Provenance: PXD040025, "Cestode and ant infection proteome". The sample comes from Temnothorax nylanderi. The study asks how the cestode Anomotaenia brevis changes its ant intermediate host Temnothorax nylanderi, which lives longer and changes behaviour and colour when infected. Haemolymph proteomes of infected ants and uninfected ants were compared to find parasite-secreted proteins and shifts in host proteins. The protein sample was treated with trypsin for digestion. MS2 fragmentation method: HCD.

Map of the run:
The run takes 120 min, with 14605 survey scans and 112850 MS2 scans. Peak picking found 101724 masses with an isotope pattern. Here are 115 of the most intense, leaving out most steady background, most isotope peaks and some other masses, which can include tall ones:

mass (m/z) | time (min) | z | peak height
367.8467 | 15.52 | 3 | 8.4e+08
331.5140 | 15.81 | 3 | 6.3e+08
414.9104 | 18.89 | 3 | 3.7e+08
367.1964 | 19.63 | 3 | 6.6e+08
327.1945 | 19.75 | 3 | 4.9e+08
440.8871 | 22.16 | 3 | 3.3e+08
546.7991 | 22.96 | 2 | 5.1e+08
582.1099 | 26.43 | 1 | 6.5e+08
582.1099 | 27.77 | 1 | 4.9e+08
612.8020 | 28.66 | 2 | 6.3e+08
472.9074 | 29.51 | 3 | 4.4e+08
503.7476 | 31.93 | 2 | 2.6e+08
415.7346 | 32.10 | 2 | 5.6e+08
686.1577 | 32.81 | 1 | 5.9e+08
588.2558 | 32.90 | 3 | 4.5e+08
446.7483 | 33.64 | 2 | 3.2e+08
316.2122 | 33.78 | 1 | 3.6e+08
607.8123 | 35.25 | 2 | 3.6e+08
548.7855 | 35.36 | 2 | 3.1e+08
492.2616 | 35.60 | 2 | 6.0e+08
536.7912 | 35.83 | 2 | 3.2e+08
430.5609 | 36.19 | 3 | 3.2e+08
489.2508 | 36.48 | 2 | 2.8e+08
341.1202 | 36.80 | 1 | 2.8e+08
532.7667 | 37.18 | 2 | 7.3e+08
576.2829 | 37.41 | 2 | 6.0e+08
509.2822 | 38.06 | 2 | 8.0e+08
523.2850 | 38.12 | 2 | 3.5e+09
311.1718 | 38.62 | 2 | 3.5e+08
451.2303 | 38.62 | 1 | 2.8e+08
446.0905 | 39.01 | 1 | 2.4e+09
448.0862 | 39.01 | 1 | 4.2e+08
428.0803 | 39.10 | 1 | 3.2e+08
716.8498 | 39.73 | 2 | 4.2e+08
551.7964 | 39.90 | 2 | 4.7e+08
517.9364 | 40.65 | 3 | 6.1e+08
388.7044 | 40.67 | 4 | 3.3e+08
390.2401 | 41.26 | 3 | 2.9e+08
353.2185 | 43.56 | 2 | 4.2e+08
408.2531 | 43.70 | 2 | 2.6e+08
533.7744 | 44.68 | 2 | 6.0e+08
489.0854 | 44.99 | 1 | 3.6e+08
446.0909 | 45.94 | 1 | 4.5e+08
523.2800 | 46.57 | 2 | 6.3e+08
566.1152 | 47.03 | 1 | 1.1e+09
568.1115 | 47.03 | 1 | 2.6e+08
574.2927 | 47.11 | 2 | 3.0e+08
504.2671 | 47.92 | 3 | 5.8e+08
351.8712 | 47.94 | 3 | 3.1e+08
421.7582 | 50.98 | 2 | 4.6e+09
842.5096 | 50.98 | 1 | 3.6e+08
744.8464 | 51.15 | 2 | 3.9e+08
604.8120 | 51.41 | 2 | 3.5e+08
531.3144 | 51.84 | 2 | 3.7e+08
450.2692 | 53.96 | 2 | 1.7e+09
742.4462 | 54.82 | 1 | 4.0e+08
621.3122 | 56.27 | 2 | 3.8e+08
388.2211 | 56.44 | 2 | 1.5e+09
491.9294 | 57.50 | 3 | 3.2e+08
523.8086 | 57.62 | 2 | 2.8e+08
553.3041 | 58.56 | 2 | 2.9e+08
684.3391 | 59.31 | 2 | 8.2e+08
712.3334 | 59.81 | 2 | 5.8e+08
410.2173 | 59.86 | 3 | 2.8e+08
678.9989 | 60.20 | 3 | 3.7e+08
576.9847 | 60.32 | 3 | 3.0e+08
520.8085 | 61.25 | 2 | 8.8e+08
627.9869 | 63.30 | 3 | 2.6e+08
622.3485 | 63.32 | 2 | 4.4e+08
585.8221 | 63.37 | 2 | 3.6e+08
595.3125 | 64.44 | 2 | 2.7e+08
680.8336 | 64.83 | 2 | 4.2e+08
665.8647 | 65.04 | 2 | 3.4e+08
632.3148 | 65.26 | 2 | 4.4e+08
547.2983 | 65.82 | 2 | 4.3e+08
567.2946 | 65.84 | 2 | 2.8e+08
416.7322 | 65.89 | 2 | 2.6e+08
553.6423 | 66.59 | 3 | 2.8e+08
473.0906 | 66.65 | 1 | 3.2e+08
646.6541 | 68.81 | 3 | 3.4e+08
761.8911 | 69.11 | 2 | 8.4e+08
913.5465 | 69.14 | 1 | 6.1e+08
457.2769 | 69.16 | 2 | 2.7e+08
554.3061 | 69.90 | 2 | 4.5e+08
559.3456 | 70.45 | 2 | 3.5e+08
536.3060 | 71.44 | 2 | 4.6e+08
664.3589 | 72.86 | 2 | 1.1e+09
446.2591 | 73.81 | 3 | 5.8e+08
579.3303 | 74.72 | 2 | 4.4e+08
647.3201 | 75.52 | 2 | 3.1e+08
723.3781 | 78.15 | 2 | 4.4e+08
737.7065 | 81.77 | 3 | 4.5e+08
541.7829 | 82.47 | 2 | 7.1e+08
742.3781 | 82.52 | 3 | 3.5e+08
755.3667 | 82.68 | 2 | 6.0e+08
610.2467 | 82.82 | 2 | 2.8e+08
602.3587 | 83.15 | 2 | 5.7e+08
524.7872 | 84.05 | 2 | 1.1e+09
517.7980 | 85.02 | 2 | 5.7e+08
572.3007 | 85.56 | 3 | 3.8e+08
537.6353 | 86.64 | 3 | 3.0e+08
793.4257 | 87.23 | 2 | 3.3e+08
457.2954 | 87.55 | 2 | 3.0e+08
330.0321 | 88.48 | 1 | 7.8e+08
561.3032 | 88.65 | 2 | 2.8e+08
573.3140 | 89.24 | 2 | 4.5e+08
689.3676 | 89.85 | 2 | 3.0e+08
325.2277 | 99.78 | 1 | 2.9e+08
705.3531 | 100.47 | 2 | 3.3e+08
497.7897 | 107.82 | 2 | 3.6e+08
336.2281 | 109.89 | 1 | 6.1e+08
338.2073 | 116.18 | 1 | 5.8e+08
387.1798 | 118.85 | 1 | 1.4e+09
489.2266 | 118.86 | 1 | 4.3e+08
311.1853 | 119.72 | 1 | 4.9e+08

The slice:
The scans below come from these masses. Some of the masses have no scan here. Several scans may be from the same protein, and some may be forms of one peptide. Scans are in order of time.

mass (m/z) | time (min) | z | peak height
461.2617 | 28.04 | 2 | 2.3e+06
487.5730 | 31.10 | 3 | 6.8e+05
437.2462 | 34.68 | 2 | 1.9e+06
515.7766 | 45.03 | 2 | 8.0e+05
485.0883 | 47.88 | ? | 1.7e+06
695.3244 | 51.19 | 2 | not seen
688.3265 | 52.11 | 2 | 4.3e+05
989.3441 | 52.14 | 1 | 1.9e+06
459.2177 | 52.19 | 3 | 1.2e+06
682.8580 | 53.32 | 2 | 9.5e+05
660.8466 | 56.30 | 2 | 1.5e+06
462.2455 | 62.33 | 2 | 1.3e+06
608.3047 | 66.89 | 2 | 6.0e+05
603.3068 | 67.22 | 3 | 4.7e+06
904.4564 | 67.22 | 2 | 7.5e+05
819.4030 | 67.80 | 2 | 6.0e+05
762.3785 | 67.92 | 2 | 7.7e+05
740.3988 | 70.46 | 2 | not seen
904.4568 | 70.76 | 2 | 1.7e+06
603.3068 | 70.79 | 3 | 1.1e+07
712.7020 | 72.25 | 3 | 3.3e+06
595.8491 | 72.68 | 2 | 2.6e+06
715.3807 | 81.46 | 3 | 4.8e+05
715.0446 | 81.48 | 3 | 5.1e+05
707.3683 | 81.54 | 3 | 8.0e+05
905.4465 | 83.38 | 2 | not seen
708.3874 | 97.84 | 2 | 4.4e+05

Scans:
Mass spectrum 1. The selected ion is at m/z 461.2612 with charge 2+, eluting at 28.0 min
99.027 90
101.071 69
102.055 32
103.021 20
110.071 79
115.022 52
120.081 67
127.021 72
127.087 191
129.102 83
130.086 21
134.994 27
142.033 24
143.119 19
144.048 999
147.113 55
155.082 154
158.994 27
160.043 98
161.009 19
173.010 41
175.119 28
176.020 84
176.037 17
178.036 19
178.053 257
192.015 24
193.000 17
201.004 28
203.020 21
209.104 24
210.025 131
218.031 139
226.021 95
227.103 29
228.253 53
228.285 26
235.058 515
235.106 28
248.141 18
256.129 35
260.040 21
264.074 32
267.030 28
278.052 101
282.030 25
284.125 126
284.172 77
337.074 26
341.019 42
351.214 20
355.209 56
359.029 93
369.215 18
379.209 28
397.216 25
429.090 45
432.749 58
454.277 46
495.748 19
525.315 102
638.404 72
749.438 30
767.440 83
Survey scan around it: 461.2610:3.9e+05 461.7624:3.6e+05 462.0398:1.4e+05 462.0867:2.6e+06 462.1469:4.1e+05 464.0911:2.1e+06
Ranked matches:
- GPELAVAHK (confidence 99%)
Protein: Pheromone-binding protein Gp-9 (DBV15_09922, A0A4V3S9U5, Temnothorax longispinosus)
Fragment ions:
- 127.087: a2
- 155.082: b2
- 284.125: b3
- 525.315: y5
- 129.102: y1-H2O
- 767.440: y7
- 110.071: imm H
- 284.172: y2
- 638.404: y6
- 432.749: y8++
- 355.209: y3
- 147.113: y1
- 454.277: y4
- 256.129: a3
- 102.055: imm E
- 749.438: y7-H2O
- 379.209: b8-H2O++
- 130.086: y1-NH3

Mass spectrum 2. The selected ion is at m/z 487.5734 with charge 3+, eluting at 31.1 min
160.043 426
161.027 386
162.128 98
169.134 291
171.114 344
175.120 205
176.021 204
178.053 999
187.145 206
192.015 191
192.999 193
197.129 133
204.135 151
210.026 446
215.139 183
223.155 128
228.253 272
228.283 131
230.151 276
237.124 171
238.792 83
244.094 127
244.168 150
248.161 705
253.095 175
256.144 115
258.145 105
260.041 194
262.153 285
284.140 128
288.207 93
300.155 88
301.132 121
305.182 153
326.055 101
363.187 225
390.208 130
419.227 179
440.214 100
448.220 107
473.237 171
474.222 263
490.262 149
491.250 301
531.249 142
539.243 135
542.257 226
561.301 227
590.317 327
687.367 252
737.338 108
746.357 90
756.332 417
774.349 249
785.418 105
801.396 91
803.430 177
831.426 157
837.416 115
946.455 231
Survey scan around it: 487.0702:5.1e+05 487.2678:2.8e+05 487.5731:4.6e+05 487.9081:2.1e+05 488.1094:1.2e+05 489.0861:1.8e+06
Ranked matches:
- LTYHDGSPVQDTK (confidence 99%)
Protein: TEP1-F (DBV15_09937, A0A4S2KTX3, Temnothorax longispinosus)
Fragment ions:
- 248.161: y2
- 756.332: b7-H2O
- 590.317: y5
- 491.250: y4
- 230.151: y2-H2O
- 474.222: y4-NH3
- 687.367: y6
- 774.349: b7
- 946.455: y9
- 542.257: y10++
- 363.187: y3
- 187.145: a2
- 215.139: b2
- 473.237: y4-H2O
- 237.124: y4-H2O++
- 831.426: y8
- 197.129: b2-H2O
- 440.214: int. PVQD

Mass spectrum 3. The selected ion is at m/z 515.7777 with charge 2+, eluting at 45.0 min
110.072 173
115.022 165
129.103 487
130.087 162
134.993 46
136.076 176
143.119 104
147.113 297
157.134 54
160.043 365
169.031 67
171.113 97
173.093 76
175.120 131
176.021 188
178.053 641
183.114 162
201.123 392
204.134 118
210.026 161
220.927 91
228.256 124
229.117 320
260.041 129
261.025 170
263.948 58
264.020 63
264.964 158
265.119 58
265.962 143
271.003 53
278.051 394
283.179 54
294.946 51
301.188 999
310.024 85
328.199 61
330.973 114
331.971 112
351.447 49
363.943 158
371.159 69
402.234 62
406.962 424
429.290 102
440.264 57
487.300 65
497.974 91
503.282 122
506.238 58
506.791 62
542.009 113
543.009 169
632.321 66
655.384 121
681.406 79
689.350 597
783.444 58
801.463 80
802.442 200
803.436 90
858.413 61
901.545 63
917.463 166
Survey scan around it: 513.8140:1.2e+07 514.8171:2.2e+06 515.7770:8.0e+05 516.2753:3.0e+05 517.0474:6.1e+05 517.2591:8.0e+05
Ranked matches:
- LDIGETTPGK (confidence 99%)
Protein: TEP1-F (DBV15_09937, A0A4S2KTX3, Temnothorax longispinosus)
Fragment ions:
- 301.188: y3
- 689.350: y7
- 129.103: y1-H2O
- 201.123: a2
- 229.117: b2
- 147.113: y1
- 802.442: y8
- 917.463: y9
- 130.087: y1-NH3
- 503.282: y5
- 204.134: y2
- 632.321: y6
- 402.234: y4
- 283.179: y3-H2O

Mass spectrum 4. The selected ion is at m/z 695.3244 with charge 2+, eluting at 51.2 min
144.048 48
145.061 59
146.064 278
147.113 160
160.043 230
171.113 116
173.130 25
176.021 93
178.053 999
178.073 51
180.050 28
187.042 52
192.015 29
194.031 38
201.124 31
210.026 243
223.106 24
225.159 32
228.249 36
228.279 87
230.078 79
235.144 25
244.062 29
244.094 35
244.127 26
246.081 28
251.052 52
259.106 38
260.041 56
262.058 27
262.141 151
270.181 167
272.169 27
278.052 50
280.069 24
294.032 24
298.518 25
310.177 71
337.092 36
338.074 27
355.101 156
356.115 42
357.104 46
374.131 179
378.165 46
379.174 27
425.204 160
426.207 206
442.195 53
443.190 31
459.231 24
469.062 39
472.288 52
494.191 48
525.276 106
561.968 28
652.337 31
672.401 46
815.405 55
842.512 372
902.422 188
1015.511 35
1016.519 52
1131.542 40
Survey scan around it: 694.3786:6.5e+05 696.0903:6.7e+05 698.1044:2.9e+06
Ranked matches:
- SGNDISYDQVYK picked at isotope +1 (confidence 99%)
Protein: TEP1-F (DBV15_09937, A0A4S2KTX3, Temnothorax longispinosus)
Fragment ions:
- 902.422: y7
- 374.131: b4
- 147.113: y1
- 310.177: y2
- 145.061: b2
- 815.405: y6
- 1016.519: y8 13C
- 357.104: b4-NH3
- 259.106: b3
- 1015.511: y8
- 652.337: y5

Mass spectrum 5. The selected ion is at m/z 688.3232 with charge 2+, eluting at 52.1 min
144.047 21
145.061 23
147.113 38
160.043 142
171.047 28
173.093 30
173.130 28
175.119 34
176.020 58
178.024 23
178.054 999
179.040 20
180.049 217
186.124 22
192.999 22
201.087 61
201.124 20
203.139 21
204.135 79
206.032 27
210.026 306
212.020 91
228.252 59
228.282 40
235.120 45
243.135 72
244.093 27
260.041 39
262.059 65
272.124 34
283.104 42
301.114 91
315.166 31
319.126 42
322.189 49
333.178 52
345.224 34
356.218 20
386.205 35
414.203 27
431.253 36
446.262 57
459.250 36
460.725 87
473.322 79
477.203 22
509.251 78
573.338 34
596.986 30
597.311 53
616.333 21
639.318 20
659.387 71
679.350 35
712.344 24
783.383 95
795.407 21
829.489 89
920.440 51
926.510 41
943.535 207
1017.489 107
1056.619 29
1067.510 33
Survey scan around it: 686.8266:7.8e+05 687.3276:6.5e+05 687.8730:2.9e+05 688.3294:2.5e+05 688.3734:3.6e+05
Ranked matches:
- AEASPHADAFFGR (confidence 90%)
Protein: TEP1-F (DBV15_09937, A0A4S2KTX3, Temnothorax longispinosus)
Fragment ions:
- 1017.489: y9
- 783.383: y7
- 460.725: y8++
- 509.251: y9++
- 201.087: b2
- 597.311: y5
- 920.440: y8
- 175.119: y1
- 272.124: b3
- 173.093: a2
- 712.344: y6

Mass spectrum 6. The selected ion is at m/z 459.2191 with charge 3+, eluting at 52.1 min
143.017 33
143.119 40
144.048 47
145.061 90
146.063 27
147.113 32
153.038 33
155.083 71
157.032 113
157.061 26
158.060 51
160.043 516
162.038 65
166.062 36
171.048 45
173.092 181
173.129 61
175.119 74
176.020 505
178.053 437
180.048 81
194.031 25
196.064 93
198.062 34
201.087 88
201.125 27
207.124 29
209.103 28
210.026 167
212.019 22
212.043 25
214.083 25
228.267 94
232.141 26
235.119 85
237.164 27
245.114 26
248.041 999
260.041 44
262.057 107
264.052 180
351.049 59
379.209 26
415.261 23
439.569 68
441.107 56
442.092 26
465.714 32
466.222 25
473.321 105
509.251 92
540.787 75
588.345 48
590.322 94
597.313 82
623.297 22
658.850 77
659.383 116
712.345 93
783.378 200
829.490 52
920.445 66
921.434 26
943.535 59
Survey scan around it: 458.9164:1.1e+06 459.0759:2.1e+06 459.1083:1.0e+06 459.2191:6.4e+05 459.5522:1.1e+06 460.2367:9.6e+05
Same neutral mass as scan 5, in a different charge state and at about the same time. The peaks in common include scan 5's b2, y1, y5, y6, y7, y8 and y9++.
Ranked matches:
- AEASPHADAFFGR (confidence 90%)
Protein: TEP1-F (DBV15_09937, A0A4S2KTX3, Temnothorax longispinosus)
Fragment ions:
- 783.378: y7
- 173.092: a2
- 712.345: y6
- 509.251: y9++
- 201.087: b2
- 597.313: y5
- 175.119: y1
- 920.445: y8
- 232.141: y2
- 379.209: y3

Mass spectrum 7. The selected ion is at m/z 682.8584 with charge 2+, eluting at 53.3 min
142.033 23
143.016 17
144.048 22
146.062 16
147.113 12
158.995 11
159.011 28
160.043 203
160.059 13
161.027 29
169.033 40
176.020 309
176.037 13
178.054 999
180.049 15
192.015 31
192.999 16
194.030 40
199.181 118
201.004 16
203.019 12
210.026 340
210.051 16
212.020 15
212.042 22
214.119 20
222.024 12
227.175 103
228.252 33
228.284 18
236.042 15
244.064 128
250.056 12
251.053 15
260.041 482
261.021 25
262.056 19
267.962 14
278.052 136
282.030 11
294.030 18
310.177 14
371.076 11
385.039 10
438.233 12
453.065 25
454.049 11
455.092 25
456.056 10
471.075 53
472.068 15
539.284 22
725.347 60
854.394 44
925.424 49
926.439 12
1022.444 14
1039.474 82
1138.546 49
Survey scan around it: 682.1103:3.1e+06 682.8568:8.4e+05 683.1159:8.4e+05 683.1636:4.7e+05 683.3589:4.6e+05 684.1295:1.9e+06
Ranked matches:
- LLVNAEGETQYK (confidence 90%)
Protein: TEP1-F (DBV15_09937, A0A4S2KTX3, Temnothorax longispinosus)
Fragment ions:
- 199.181: a2
- 227.175: b2
- 1039.474: y9
- 725.347: y6
- 925.424: y8
- 1138.546: y10
- 854.394: y7
- 539.284: y4
- 1022.444: y9-NH3
- 310.177: y2
- 438.233: y3
- 147.113: y1

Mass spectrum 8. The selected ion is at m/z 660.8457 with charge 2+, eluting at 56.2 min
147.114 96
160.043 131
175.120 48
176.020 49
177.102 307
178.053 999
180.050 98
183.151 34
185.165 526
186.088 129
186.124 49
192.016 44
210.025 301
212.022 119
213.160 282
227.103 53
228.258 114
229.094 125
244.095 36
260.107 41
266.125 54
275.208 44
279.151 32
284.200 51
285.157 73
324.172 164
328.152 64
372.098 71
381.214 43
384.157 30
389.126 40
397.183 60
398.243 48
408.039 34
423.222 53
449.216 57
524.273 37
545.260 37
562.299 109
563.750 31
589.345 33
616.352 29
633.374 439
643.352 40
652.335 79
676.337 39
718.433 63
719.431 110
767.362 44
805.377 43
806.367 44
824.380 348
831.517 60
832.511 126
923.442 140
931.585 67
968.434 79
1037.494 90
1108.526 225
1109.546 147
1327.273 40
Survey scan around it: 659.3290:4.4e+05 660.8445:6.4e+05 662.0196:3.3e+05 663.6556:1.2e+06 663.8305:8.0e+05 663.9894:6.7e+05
Ranked matches:
- LVANVGDQTFEK (confidence 99%)
Protein: TEP1-F (DBV15_09937, A0A4S2KTX3, Temnothorax longispinosus)
Fragment ions:
- 185.165: a2
- 824.380: y7
- 213.160: b2
- 1108.526: y10
- 923.442: y8
- 147.114: y1
- 1037.494: y9
- 652.335: y5
- 285.157: int. VAN
- 423.222: y3
- 284.200: b3
- 398.243: b4
- 767.362: y6
- 806.367: y7-H2O
- 381.214: b4-NH3
- 524.273: y4

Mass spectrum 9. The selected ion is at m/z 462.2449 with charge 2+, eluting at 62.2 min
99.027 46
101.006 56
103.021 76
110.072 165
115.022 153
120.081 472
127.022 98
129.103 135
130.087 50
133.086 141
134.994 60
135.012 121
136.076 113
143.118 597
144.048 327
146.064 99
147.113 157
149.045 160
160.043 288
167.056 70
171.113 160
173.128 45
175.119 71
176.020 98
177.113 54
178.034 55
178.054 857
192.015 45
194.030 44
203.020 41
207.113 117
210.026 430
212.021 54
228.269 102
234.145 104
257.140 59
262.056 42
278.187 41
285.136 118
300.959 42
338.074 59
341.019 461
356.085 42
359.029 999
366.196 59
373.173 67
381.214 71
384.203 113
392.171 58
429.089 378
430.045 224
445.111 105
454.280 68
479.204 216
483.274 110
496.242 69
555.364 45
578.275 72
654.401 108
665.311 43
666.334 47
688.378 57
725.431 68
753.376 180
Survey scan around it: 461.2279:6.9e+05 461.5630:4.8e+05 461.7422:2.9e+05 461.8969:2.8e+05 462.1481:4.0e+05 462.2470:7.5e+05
Ranked matches:
- GLSGIDFSK (confidence 95%)
Protein: TEP1-F (DBV15_09937, A0A4S2KTX3, Temnothorax longispinosus)
Fragment ions:
- 143.118: a2
- 120.081: imm F
- 753.376: y7
- 171.113: b2
- 147.113: y1
- 129.103: y1-H2O
- 234.145: y2
- 381.214: y3
- 496.242: y4
- 130.087: y1-NH3
Probable co-eluting peptide: HFVVFSSVSC(cam)GR/3 at m/z 461.23, with y1 175.119, b2 285.136, b3 384.203, y3 392.171, y4 479.204, b4 483.274, y5 578.275

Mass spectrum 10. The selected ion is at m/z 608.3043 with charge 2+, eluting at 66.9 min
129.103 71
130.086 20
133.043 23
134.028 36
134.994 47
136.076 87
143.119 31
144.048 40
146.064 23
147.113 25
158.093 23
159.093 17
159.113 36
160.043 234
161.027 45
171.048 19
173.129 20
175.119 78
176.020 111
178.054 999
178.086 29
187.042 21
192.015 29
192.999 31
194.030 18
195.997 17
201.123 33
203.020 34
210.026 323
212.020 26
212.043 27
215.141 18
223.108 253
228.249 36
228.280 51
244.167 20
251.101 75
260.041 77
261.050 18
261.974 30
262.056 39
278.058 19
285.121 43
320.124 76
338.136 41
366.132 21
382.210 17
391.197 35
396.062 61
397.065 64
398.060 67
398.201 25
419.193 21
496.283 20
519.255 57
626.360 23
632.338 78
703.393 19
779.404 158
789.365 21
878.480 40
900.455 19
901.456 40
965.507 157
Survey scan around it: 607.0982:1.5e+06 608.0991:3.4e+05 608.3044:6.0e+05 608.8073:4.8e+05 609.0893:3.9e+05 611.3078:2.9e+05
Ranked matches:
- SYSVFIQTDR (confidence 99%)
Protein: TEP1-F (DBV15_09937, A0A4S2KTX3, Temnothorax longispinosus)
Fragment ions:
- 223.108: a2
- 779.404: y6
- 965.507: y8
- 136.076: imm Y
- 175.119: y1
- 632.338: y5
- 320.124: b3-H2O
- 251.101: b2
- 519.255: y4
- 338.136: b3
- 878.480: y7
- 391.197: y3
- 158.093: y1-NH3
- 419.193: b4-H2O

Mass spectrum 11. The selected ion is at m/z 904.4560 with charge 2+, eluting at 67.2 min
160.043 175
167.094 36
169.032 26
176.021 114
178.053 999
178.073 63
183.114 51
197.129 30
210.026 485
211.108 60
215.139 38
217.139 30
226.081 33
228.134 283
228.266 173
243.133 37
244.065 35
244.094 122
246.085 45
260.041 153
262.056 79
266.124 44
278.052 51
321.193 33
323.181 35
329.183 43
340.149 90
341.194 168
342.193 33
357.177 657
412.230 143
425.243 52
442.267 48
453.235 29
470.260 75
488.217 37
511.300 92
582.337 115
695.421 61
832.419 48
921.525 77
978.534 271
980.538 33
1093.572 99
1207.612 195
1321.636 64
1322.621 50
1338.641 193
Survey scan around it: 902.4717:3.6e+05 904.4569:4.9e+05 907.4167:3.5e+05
Ranked matches:
- LNEIMNDGPELAVAH(cam)K (confidence 75%)
Protein: Pheromone-binding protein Gp-9 (DBV15_09922, A0A4V3S9U5, Temnothorax longispinosus), if the peptide is right
Fragment ions:
- 357.177: b3
- 228.134: b2
- 978.534: y9
- 1207.612: y11
- 1338.641: y12
- 341.194: y2
- 412.230: y3
- 244.094: int. NE
- 582.337: y5
- 1093.572: y10
- 511.300: y4
- 340.149: b3-NH3
- 921.525: y8
- 470.260: b4
- 1321.636: y12-NH3
- 695.421: y6
- 211.108: b2-NH3
- 442.267: a4
- 266.124: int. AH(cam)
- 329.183: a3
- 215.139: int. EI-CO
- 488.217: int. NEIM
- 243.133: int. EI
- 323.181: y2-H2O
- 226.081: int. NE-H2O
- 453.235: b4-NH3

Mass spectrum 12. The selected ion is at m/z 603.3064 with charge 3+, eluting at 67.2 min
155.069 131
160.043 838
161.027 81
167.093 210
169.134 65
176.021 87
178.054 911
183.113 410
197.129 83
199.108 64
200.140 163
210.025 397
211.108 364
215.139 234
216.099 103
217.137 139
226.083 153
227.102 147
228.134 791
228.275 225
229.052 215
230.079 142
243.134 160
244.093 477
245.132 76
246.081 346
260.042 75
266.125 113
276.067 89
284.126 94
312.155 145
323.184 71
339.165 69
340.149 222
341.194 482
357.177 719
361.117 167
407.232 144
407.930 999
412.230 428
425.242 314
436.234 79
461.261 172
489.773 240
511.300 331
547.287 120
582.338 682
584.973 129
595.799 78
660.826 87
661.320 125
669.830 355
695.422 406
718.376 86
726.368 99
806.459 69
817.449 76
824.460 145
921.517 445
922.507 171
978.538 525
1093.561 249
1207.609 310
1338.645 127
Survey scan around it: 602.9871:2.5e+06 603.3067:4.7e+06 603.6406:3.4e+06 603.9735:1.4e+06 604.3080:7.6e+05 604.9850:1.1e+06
Ranked matches:
- LNEIMNDGPELAVAH(cam)K (confidence 70%)
Protein: Pheromone-binding protein Gp-9 (DBV15_09922, A0A4V3S9U5, Temnothorax longispinosus), if the peptide is right
Fragment ions:
- 228.134: b2
- 357.177: b3
- 582.338: y5
- 978.538: y9
- 341.194: y2
- 244.093: int. NE
- 921.517: y8
- 412.230: y3
- 695.422: y6
- 211.108: b2-NH3
- 669.830: y12++
- 511.300: y4
- 1207.609: y11
- 1093.561: y10
- 489.773: y9++
- 215.139: int. EI-CO
- 340.149: b3-NH3
- 461.261: y8++
- 361.117: int. MND
- 200.140: a2
- 243.134: int. EI
- 226.083: int. NE-H2O
- 227.102: int. PE
- 824.460: y7
- 230.079: int. ND
- 217.137: int. IM-CO
- 1338.645: y12
- 661.320: y12-NH3++
- 547.287: y10++
- 266.125: int. AH(cam)
- 216.099: int. NE-CO
- 726.368: y13++
- 284.126: int. GPE
- 660.826: y12-H2O++
- 436.234: int. AVAH(cam)
- 595.799: y11-NH3++
- 245.132: int. IM
- 323.184: y2-H2O
- 339.165: b3-H2O
- 806.459: y7-H2O
- 199.108: int. PE-CO

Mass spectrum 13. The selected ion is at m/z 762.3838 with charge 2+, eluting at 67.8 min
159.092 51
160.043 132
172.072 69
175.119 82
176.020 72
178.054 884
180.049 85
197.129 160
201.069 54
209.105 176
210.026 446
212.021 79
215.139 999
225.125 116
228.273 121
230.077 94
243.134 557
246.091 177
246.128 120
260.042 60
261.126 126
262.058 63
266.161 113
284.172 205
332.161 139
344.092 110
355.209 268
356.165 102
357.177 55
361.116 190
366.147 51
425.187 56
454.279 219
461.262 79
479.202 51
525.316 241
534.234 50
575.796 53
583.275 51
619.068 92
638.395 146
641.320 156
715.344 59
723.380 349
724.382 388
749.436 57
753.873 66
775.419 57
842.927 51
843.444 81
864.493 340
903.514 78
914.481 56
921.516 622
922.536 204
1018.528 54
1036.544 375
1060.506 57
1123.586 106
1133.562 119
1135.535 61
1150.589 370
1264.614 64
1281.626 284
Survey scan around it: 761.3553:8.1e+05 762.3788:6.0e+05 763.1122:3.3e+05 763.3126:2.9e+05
Against scan 1, this peptide measures about 602.25 Da heavier. The peaks in common include scan 1's y2, y3, y4, y5 and y6.
Ranked matches:
- EIMNDGPELAVAHK (confidence 99%)
Protein: Pheromone-binding protein Gp-9 (DBV15_09922, A0A4V3S9U5, Temnothorax longispinosus)
Fragment ions:
- 215.139: a2
- 921.516: y9
- 243.134: b2
- 1036.544: y10
- 1150.589: y11
- 864.493: y8
- 1281.626: y12
- 355.209: y3
- 525.316: y5
- 454.279: y4
- 284.172: y2
- 361.116: int. MND
- 246.091: int. MN
- 209.105: int. AH
- 641.320: y12++
- 638.395: y6
- 1133.562: y11-NH3
- 225.125: b2-H2O
- 266.161: y2-H2O
- 356.165: b3-H2O
- 230.077: int. ND
- 461.262: y9++
- 753.873: p-NH3++
- 749.436: y7-H2O
- 1018.528: y10-H2O
- 575.796: y11++

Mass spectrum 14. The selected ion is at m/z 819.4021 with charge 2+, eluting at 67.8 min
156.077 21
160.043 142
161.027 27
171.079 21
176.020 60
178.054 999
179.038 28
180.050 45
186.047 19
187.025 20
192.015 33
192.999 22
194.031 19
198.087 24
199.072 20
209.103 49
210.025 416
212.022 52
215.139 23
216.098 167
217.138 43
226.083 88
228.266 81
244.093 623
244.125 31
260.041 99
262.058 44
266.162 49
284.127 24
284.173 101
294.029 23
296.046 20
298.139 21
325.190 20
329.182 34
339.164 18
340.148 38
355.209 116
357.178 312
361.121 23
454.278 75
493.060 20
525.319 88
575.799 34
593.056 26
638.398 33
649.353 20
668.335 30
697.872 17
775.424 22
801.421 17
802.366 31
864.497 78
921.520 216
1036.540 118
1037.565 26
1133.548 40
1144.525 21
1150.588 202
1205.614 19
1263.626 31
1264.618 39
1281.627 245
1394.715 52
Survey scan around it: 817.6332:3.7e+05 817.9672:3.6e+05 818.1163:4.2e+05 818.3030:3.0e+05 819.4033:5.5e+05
Compared with scan 13, the neutral mass is about 114.04 Da heavier. Shared peaks include scan 13's y5, y6, y8, y9, y10, y11, y11++ and y12. Shifted by that mass: that scan's b2 to 357.178 (b3 here).
Ranked matches:
- NEIMNDGPELAVAHK (confidence 99%)
Protein: Pheromone-binding protein Gp-9 (DBV15_09922, A0A4V3S9U5, Temnothorax longispinosus)
Fragment ions:
- 244.093: b2
- 357.178: b3
- 1281.627: y12
- 921.520: y9
- 1150.588: y11
- 216.098: a2
- 1036.540: y10
- 355.209: y3
- 284.173: y2
- 525.319: y5
- 226.083: b2-H2O
- 864.497: y8
- 454.278: y4
- 1394.715: y13
- 266.162: y2-H2O
- 209.103: int. AH
- 340.148: b3-NH3
- 575.799: y11++
- 329.182: a3
- 638.398: y6
- 1263.626: y12-H2O
- 284.127: int. GPE
- 361.121: int. MND
- 339.164: b3-H2O

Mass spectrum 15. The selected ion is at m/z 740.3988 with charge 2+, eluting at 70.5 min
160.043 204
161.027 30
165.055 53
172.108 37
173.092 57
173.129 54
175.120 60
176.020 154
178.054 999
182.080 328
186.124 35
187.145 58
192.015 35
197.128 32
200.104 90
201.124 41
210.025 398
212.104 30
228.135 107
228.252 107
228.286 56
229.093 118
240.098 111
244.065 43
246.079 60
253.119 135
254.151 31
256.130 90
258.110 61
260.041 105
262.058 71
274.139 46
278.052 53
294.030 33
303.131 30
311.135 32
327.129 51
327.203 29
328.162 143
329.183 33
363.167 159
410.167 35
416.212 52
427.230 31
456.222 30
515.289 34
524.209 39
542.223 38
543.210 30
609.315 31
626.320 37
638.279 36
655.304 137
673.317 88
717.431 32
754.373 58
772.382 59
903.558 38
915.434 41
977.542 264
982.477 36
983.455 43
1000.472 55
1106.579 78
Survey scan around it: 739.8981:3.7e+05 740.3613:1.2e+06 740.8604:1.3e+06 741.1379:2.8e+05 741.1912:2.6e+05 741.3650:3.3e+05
Ranked matches:
- TATVEPYSTQILR picked at isotope +1 (confidence 75%)
Protein: TEP1-F (DBV15_09937, A0A4S2KTX3, Temnothorax longispinosus), if the peptide is right
Fragment ions:
- 977.542: y8
- 256.130: b3-H2O
- 1106.579: y9
- 175.120: y1
- 173.092: b2
- 274.139: b3
- 717.431: y6

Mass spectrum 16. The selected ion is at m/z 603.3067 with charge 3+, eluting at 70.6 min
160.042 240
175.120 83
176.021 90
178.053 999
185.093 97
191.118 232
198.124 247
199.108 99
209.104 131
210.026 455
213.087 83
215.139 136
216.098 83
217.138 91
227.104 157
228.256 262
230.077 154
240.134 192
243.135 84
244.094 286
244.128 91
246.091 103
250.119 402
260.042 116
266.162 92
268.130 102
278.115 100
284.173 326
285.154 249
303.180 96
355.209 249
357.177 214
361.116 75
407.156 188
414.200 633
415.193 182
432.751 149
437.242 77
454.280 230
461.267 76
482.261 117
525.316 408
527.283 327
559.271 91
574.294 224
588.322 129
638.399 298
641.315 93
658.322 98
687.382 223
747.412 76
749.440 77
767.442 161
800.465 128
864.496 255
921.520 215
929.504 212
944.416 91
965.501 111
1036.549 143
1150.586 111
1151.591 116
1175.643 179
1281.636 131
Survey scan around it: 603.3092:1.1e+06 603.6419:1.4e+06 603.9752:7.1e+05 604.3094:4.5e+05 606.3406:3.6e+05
Compared with scan 14, this peptide measures about 170.11 Da heavier. The peaks in common include that scan's y4, y5, y6, y8, y9, y10, y11 and y12. Moved by the same mass: that scan's b2 to 414.200 (b3 here), b3 to 527.283 (b4 here).
Ranked matches:
- (cam)-LNEIMNDGPELAVAHK (confidence 75%)
Protein: Pheromone-binding protein Gp-9 (DBV15_09922, A0A4V3S9U5, Temnothorax longispinosus), if the peptide is right
Fragment ions:
- 414.200: b3
- 525.316: y5
- 527.283: b4
- 284.173: y2
- 638.399: y6
- 864.496: y8
- 285.154: b2
- 355.209: y3
- 454.280: y4
- 921.520: y9
- 357.177: int. NEI
- 767.442: y7
- 432.751: y8++
- 1036.549: y10
- 1281.636: y12
- 1151.591: y11 13C
- 1150.586: y11
- 268.130: b2-NH3
- 658.322: b5
- 641.315: y12++
- 266.162: y2-H2O
- 944.416: b8
- 749.440: y7-H2O
- 461.267: y9++
- 361.116: int. MND

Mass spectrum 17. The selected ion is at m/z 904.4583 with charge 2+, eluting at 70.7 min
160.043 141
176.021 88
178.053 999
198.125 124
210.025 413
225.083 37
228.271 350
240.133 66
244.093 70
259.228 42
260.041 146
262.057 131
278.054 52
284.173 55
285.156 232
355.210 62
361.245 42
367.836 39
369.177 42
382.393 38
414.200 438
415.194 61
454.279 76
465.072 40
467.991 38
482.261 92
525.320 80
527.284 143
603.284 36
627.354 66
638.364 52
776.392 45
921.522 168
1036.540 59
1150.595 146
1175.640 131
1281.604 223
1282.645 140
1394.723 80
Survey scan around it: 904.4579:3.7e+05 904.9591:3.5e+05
Relative to scan 14, this peptide measures about 170.11 Da heavier. Recurring here: scan 14's y2, y3, y4, y5, y9, y10, y11 and y13. Moved by the same mass: scan 14's b2 to 414.200 (b3 here), b3 to 527.284 (b4 here).
Ranked matches:
- (cam)-LNEIMNDGPELAVAHK (confidence 75%)
Protein: Pheromone-binding protein Gp-9 (DBV15_09922, A0A4V3S9U5, Temnothorax longispinosus), if the peptide is right
Fragment ions:
- 414.200: b3
- 285.156: b2
- 921.522: y9
- 1150.595: y11
- 527.284: b4
- 525.320: y5
- 1394.723: y13
- 454.279: y4
- 355.210: y3
- 1036.540: y10
- 284.173: y2

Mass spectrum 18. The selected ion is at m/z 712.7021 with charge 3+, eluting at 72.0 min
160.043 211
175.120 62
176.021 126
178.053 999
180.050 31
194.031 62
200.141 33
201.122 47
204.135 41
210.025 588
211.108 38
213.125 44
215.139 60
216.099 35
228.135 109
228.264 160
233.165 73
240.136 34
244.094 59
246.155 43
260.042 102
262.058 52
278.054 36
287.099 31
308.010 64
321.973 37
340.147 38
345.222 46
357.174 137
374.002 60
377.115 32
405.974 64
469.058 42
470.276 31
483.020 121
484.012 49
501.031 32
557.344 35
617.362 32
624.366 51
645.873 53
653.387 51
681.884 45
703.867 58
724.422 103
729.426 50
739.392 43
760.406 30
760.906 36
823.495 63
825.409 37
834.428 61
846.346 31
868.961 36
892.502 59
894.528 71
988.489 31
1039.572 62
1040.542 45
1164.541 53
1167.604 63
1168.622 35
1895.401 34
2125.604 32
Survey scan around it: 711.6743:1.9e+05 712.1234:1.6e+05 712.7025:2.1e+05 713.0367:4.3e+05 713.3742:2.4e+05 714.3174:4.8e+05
Ranked matches:
- LNEIM(ox)NDGPELAVAHK(carb)VAR (confidence 85%)
Protein: Pheromone-binding protein Gp-9 (DBV15_09922, A0A4V3S9U5, Temnothorax longispinosus)
Fragment ions:
- 357.174: b3
- 228.135: b2
- 724.422: y6
- 894.528: y8
- 823.495: y7
- 175.120: y1
- 645.873: y12++
- 653.387: y5
- 345.222: y3
- 246.155: y2
- 340.147: b3-NH3
- 211.108: b2-NH3
- 825.409: y15-NH3++
- 760.906: y14++ 13C
- 200.141: a2
- 617.362: y11++
- 760.406: y14++

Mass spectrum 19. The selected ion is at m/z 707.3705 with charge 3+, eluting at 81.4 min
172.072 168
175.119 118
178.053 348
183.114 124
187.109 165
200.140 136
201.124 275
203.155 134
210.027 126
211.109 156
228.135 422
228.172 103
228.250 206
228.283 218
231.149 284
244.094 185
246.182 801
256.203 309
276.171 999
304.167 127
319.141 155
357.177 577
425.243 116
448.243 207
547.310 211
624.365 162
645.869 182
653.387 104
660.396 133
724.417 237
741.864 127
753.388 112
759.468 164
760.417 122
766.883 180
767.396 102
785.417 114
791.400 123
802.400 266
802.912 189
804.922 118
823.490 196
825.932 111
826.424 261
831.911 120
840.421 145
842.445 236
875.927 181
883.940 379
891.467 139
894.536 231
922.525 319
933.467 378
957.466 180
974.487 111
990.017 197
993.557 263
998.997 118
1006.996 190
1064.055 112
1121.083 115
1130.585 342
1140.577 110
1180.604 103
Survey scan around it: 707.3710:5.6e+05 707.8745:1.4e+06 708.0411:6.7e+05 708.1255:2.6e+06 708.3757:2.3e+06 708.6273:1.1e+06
Against scan 18, the neutral mass is about 15.99 Da lighter. Recurring here: that scan's b3, y1, y5, y6, y7, y8, y12++ and y14++.
Ranked matches:
- LNEIMNDGPELAVAHK(carb)VAR (confidence 85%)
Protein: Pheromone-binding protein Gp-9 (DBV15_09922, A0A4V3S9U5, Temnothorax longispinosus)
Fragment ions:
- 357.177: b3
- 228.135: b2
- 724.417: y6
- 894.536: y8
- 823.490: y7
- 645.869: y12++
- 211.109: b2-NH3
- 200.140: a2
- 760.417: y14++
- 175.119: y1
- 825.932: y15++
- 653.387: y5

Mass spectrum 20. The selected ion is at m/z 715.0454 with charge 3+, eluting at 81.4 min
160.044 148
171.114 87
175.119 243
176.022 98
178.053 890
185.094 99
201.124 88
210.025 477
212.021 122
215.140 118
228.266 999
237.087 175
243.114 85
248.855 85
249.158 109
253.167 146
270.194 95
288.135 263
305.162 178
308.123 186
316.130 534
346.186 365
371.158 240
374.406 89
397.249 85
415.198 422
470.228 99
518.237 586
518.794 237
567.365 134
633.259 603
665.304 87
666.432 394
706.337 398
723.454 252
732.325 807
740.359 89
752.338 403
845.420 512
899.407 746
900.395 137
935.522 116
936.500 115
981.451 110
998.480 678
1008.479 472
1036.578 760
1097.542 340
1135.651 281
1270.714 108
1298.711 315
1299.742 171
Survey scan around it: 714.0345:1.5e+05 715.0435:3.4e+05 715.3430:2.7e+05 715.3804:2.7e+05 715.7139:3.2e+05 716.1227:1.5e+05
Ranked matches:
- LRPSIVGPTDVYIVDGDGNR (confidence 99%)
Protein: TEP1-F (DBV15_09937, A0A4S2KTX3, Temnothorax longispinosus)
Fragment ions:
- 732.325: y7
- 1036.578: b10
- 633.259: y6
- 518.237: y5
- 845.420: y8
- 1008.479: y9
- 666.432: b6
- 346.186: y3
- 1298.711: b12
- 1135.651: b11
- 723.454: b7
- 175.119: y1
- 371.158: int. GPTD
- 518.794: b10++
- 308.123: y6-H2O++
- 253.167: b2-NH3
- 567.365: b5
- 1270.714: a12
- 185.094: int. PS
- 270.194: b2
- 201.124: int. SI
- 397.249: int. PSIV

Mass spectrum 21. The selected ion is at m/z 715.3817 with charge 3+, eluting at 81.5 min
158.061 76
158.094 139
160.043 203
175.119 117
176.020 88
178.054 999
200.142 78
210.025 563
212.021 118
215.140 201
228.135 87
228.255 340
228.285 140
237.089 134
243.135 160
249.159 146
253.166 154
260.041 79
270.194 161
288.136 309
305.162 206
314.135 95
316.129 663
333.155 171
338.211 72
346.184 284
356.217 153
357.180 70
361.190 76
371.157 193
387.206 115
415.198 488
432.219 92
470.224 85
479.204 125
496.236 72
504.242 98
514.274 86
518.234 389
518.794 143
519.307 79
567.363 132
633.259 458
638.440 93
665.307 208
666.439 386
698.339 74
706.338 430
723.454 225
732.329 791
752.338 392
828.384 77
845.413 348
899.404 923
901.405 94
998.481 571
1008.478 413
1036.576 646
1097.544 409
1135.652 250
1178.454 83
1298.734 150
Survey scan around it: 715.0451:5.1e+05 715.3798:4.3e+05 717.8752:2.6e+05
Ranked matches:
- LRPSIVGPTDVYIVDGDGNR picked at isotope +1 (confidence 99%)
Protein: TEP1-F (DBV15_09937, A0A4S2KTX3, Temnothorax longispinosus)
Fragment ions:
- 732.329: y7
- 1036.576: b10
- 633.259: y6
- 1008.478: y9
- 518.234: y5
- 845.413: y8
- 346.184: y3
- 1135.652: b11
- 723.454: b7
- 371.157: int. GPTD
- 270.194: b2
- 253.166: b2-NH3
- 518.794: b10++
- 158.094: y1-NH3
- 567.363: b5
- 175.119: y1
- 314.135: int. PTD
- 828.384: y8-NH3

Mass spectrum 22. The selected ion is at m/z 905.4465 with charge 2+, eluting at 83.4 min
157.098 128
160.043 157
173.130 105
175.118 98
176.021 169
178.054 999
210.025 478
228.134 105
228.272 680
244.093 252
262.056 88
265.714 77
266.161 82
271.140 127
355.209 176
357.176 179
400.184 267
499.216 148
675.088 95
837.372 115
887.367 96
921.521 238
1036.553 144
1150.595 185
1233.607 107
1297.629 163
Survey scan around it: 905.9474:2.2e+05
Relative to scan 14, this peptide measures about 172.09 Da heavier. Recurring here: scan 14's y3, y9, y10 and y11.
Ranked matches:
- (carb)-LNEIM(ox)NDGPELAVAHK (confidence 80%)
Protein: Pheromone-binding protein Gp-9 (DBV15_09922, A0A4V3S9U5, Temnothorax longispinosus), if the peptide is right
Fragment ions:
- 400.184: b3
- 921.521: y9
- 1150.595: y11
- 357.176: int. NEI
- 355.209: y3
- 1297.629: y12
- 1036.553: y10
- 157.098: b1
- 271.140: b2
- 266.161: y2-H2O

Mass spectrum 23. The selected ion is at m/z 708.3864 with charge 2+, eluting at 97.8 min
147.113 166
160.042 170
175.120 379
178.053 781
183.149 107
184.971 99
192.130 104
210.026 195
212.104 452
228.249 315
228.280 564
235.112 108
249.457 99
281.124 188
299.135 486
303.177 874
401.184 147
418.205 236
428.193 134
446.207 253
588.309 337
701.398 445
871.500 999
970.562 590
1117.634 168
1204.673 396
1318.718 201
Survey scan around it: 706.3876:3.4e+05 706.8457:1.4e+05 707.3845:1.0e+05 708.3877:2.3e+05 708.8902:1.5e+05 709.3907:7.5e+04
Ranked matches:
- PNSFVGLLGIDQR (confidence 99%)
Protein: TEP1-F (DBV15_09937, A0A4S2KTX3, Temnothorax longispinosus)
Fragment ions:
- 871.500: y8
- 303.177: y2
- 970.562: y9
- 299.135: b3
- 212.104: b2
- 701.398: y6
- 1204.673: y11
- 175.120: y1
- 588.309: y5
- 446.207: b4
- 418.205: y3
- 1318.718: y12
- 281.124: b3-H2O
- 1117.634: y10
- 401.184: y3-NH3
- 428.193: b4-H2O

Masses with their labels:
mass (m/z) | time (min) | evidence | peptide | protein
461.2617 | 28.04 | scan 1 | GPELAVAHK | Pheromone-binding protein Gp-9 (A0A4V3S9U5)
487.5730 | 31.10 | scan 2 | LTYHDGSPVQDTK | TEP1-F (A0A4S2KTX3)
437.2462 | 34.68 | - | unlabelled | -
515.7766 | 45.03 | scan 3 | LDIGETTPGK | TEP1-F (A0A4S2KTX3)
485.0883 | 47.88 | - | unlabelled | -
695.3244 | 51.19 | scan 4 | SGNDISYDQVYK picked at isotope +1 | TEP1-F (A0A4S2KTX3)
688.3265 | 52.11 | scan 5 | AEASPHADAFFGR | TEP1-F (A0A4S2KTX3)
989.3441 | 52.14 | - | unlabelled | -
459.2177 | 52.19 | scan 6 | AEASPHADAFFGR | TEP1-F (A0A4S2KTX3)
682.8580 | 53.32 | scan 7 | LLVNAEGETQYK | TEP1-F (A0A4S2KTX3)
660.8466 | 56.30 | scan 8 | LVANVGDQTFEK | TEP1-F (A0A4S2KTX3)
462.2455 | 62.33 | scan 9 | GLSGIDFSK | TEP1-F (A0A4S2KTX3)
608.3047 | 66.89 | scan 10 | SYSVFIQTDR | TEP1-F (A0A4S2KTX3)
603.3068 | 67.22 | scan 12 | LNEIMNDGPELAVAH(cam)K (uncertain) | Pheromone-binding protein Gp-9 (A0A4V3S9U5), if the peptide is right
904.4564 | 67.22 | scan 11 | LNEIMNDGPELAVAH(cam)K (uncertain) | Pheromone-binding protein Gp-9 (A0A4V3S9U5), if the peptide is right
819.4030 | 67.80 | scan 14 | NEIMNDGPELAVAHK | Pheromone-binding protein Gp-9 (A0A4V3S9U5)
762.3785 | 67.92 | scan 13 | EIMNDGPELAVAHK | Pheromone-binding protein Gp-9 (A0A4V3S9U5)
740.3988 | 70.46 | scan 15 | TATVEPYSTQILR picked at isotope +1 (uncertain) | TEP1-F (A0A4S2KTX3), if the peptide is right
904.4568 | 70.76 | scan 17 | (cam)-LNEIMNDGPELAVAHK (uncertain) | Pheromone-binding protein Gp-9 (A0A4V3S9U5), if the peptide is right
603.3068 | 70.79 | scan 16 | (cam)-LNEIMNDGPELAVAHK (uncertain) | Pheromone-binding protein Gp-9 (A0A4V3S9U5), if the peptide is right
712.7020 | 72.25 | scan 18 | LNEIM(ox)NDGPELAVAHK(carb)VAR | Pheromone-binding protein Gp-9 (A0A4V3S9U5)
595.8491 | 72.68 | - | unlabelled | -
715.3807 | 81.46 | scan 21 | LRPSIVGPTDVYIVDGDGNR picked at isotope +1 | TEP1-F (A0A4S2KTX3)
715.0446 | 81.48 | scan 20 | LRPSIVGPTDVYIVDGDGNR | TEP1-F (A0A4S2KTX3)
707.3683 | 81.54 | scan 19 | LNEIMNDGPELAVAHK(carb)VAR | Pheromone-binding protein Gp-9 (A0A4V3S9U5)
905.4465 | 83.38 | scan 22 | (carb)-LNEIM(ox)NDGPELAVAHK (uncertain) | Pheromone-binding protein Gp-9 (A0A4V3S9U5), if the peptide is right
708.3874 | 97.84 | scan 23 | PNSFVGLLGIDQR | TEP1-F (A0A4S2KTX3)

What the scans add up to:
- Scans 1, 13, 14, 18 and 19: 4 peptides of Pheromone-binding protein Gp-9 (DBV15_09922, A0A4V3S9U5, Temnothorax longispinosus). These scans cover residues 564-582 of its 634 residues. Scans 11, 12, 16, 17 and 22 may belong here too.
- Scans 2, 3, 4, 5, 6, 7, 8, 9, 10, 20, 21 and 23: 10 peptides of TEP1-F (DBV15_09937, A0A4S2KTX3, Temnothorax longispinosus). These scans cover residues 180-189, 196-204, 214-223, 243-262, 293-304, 453-465, 593-605, 611-622, 630-642 and 945-956 of its 1399 residues. Scan 15 may belong here too.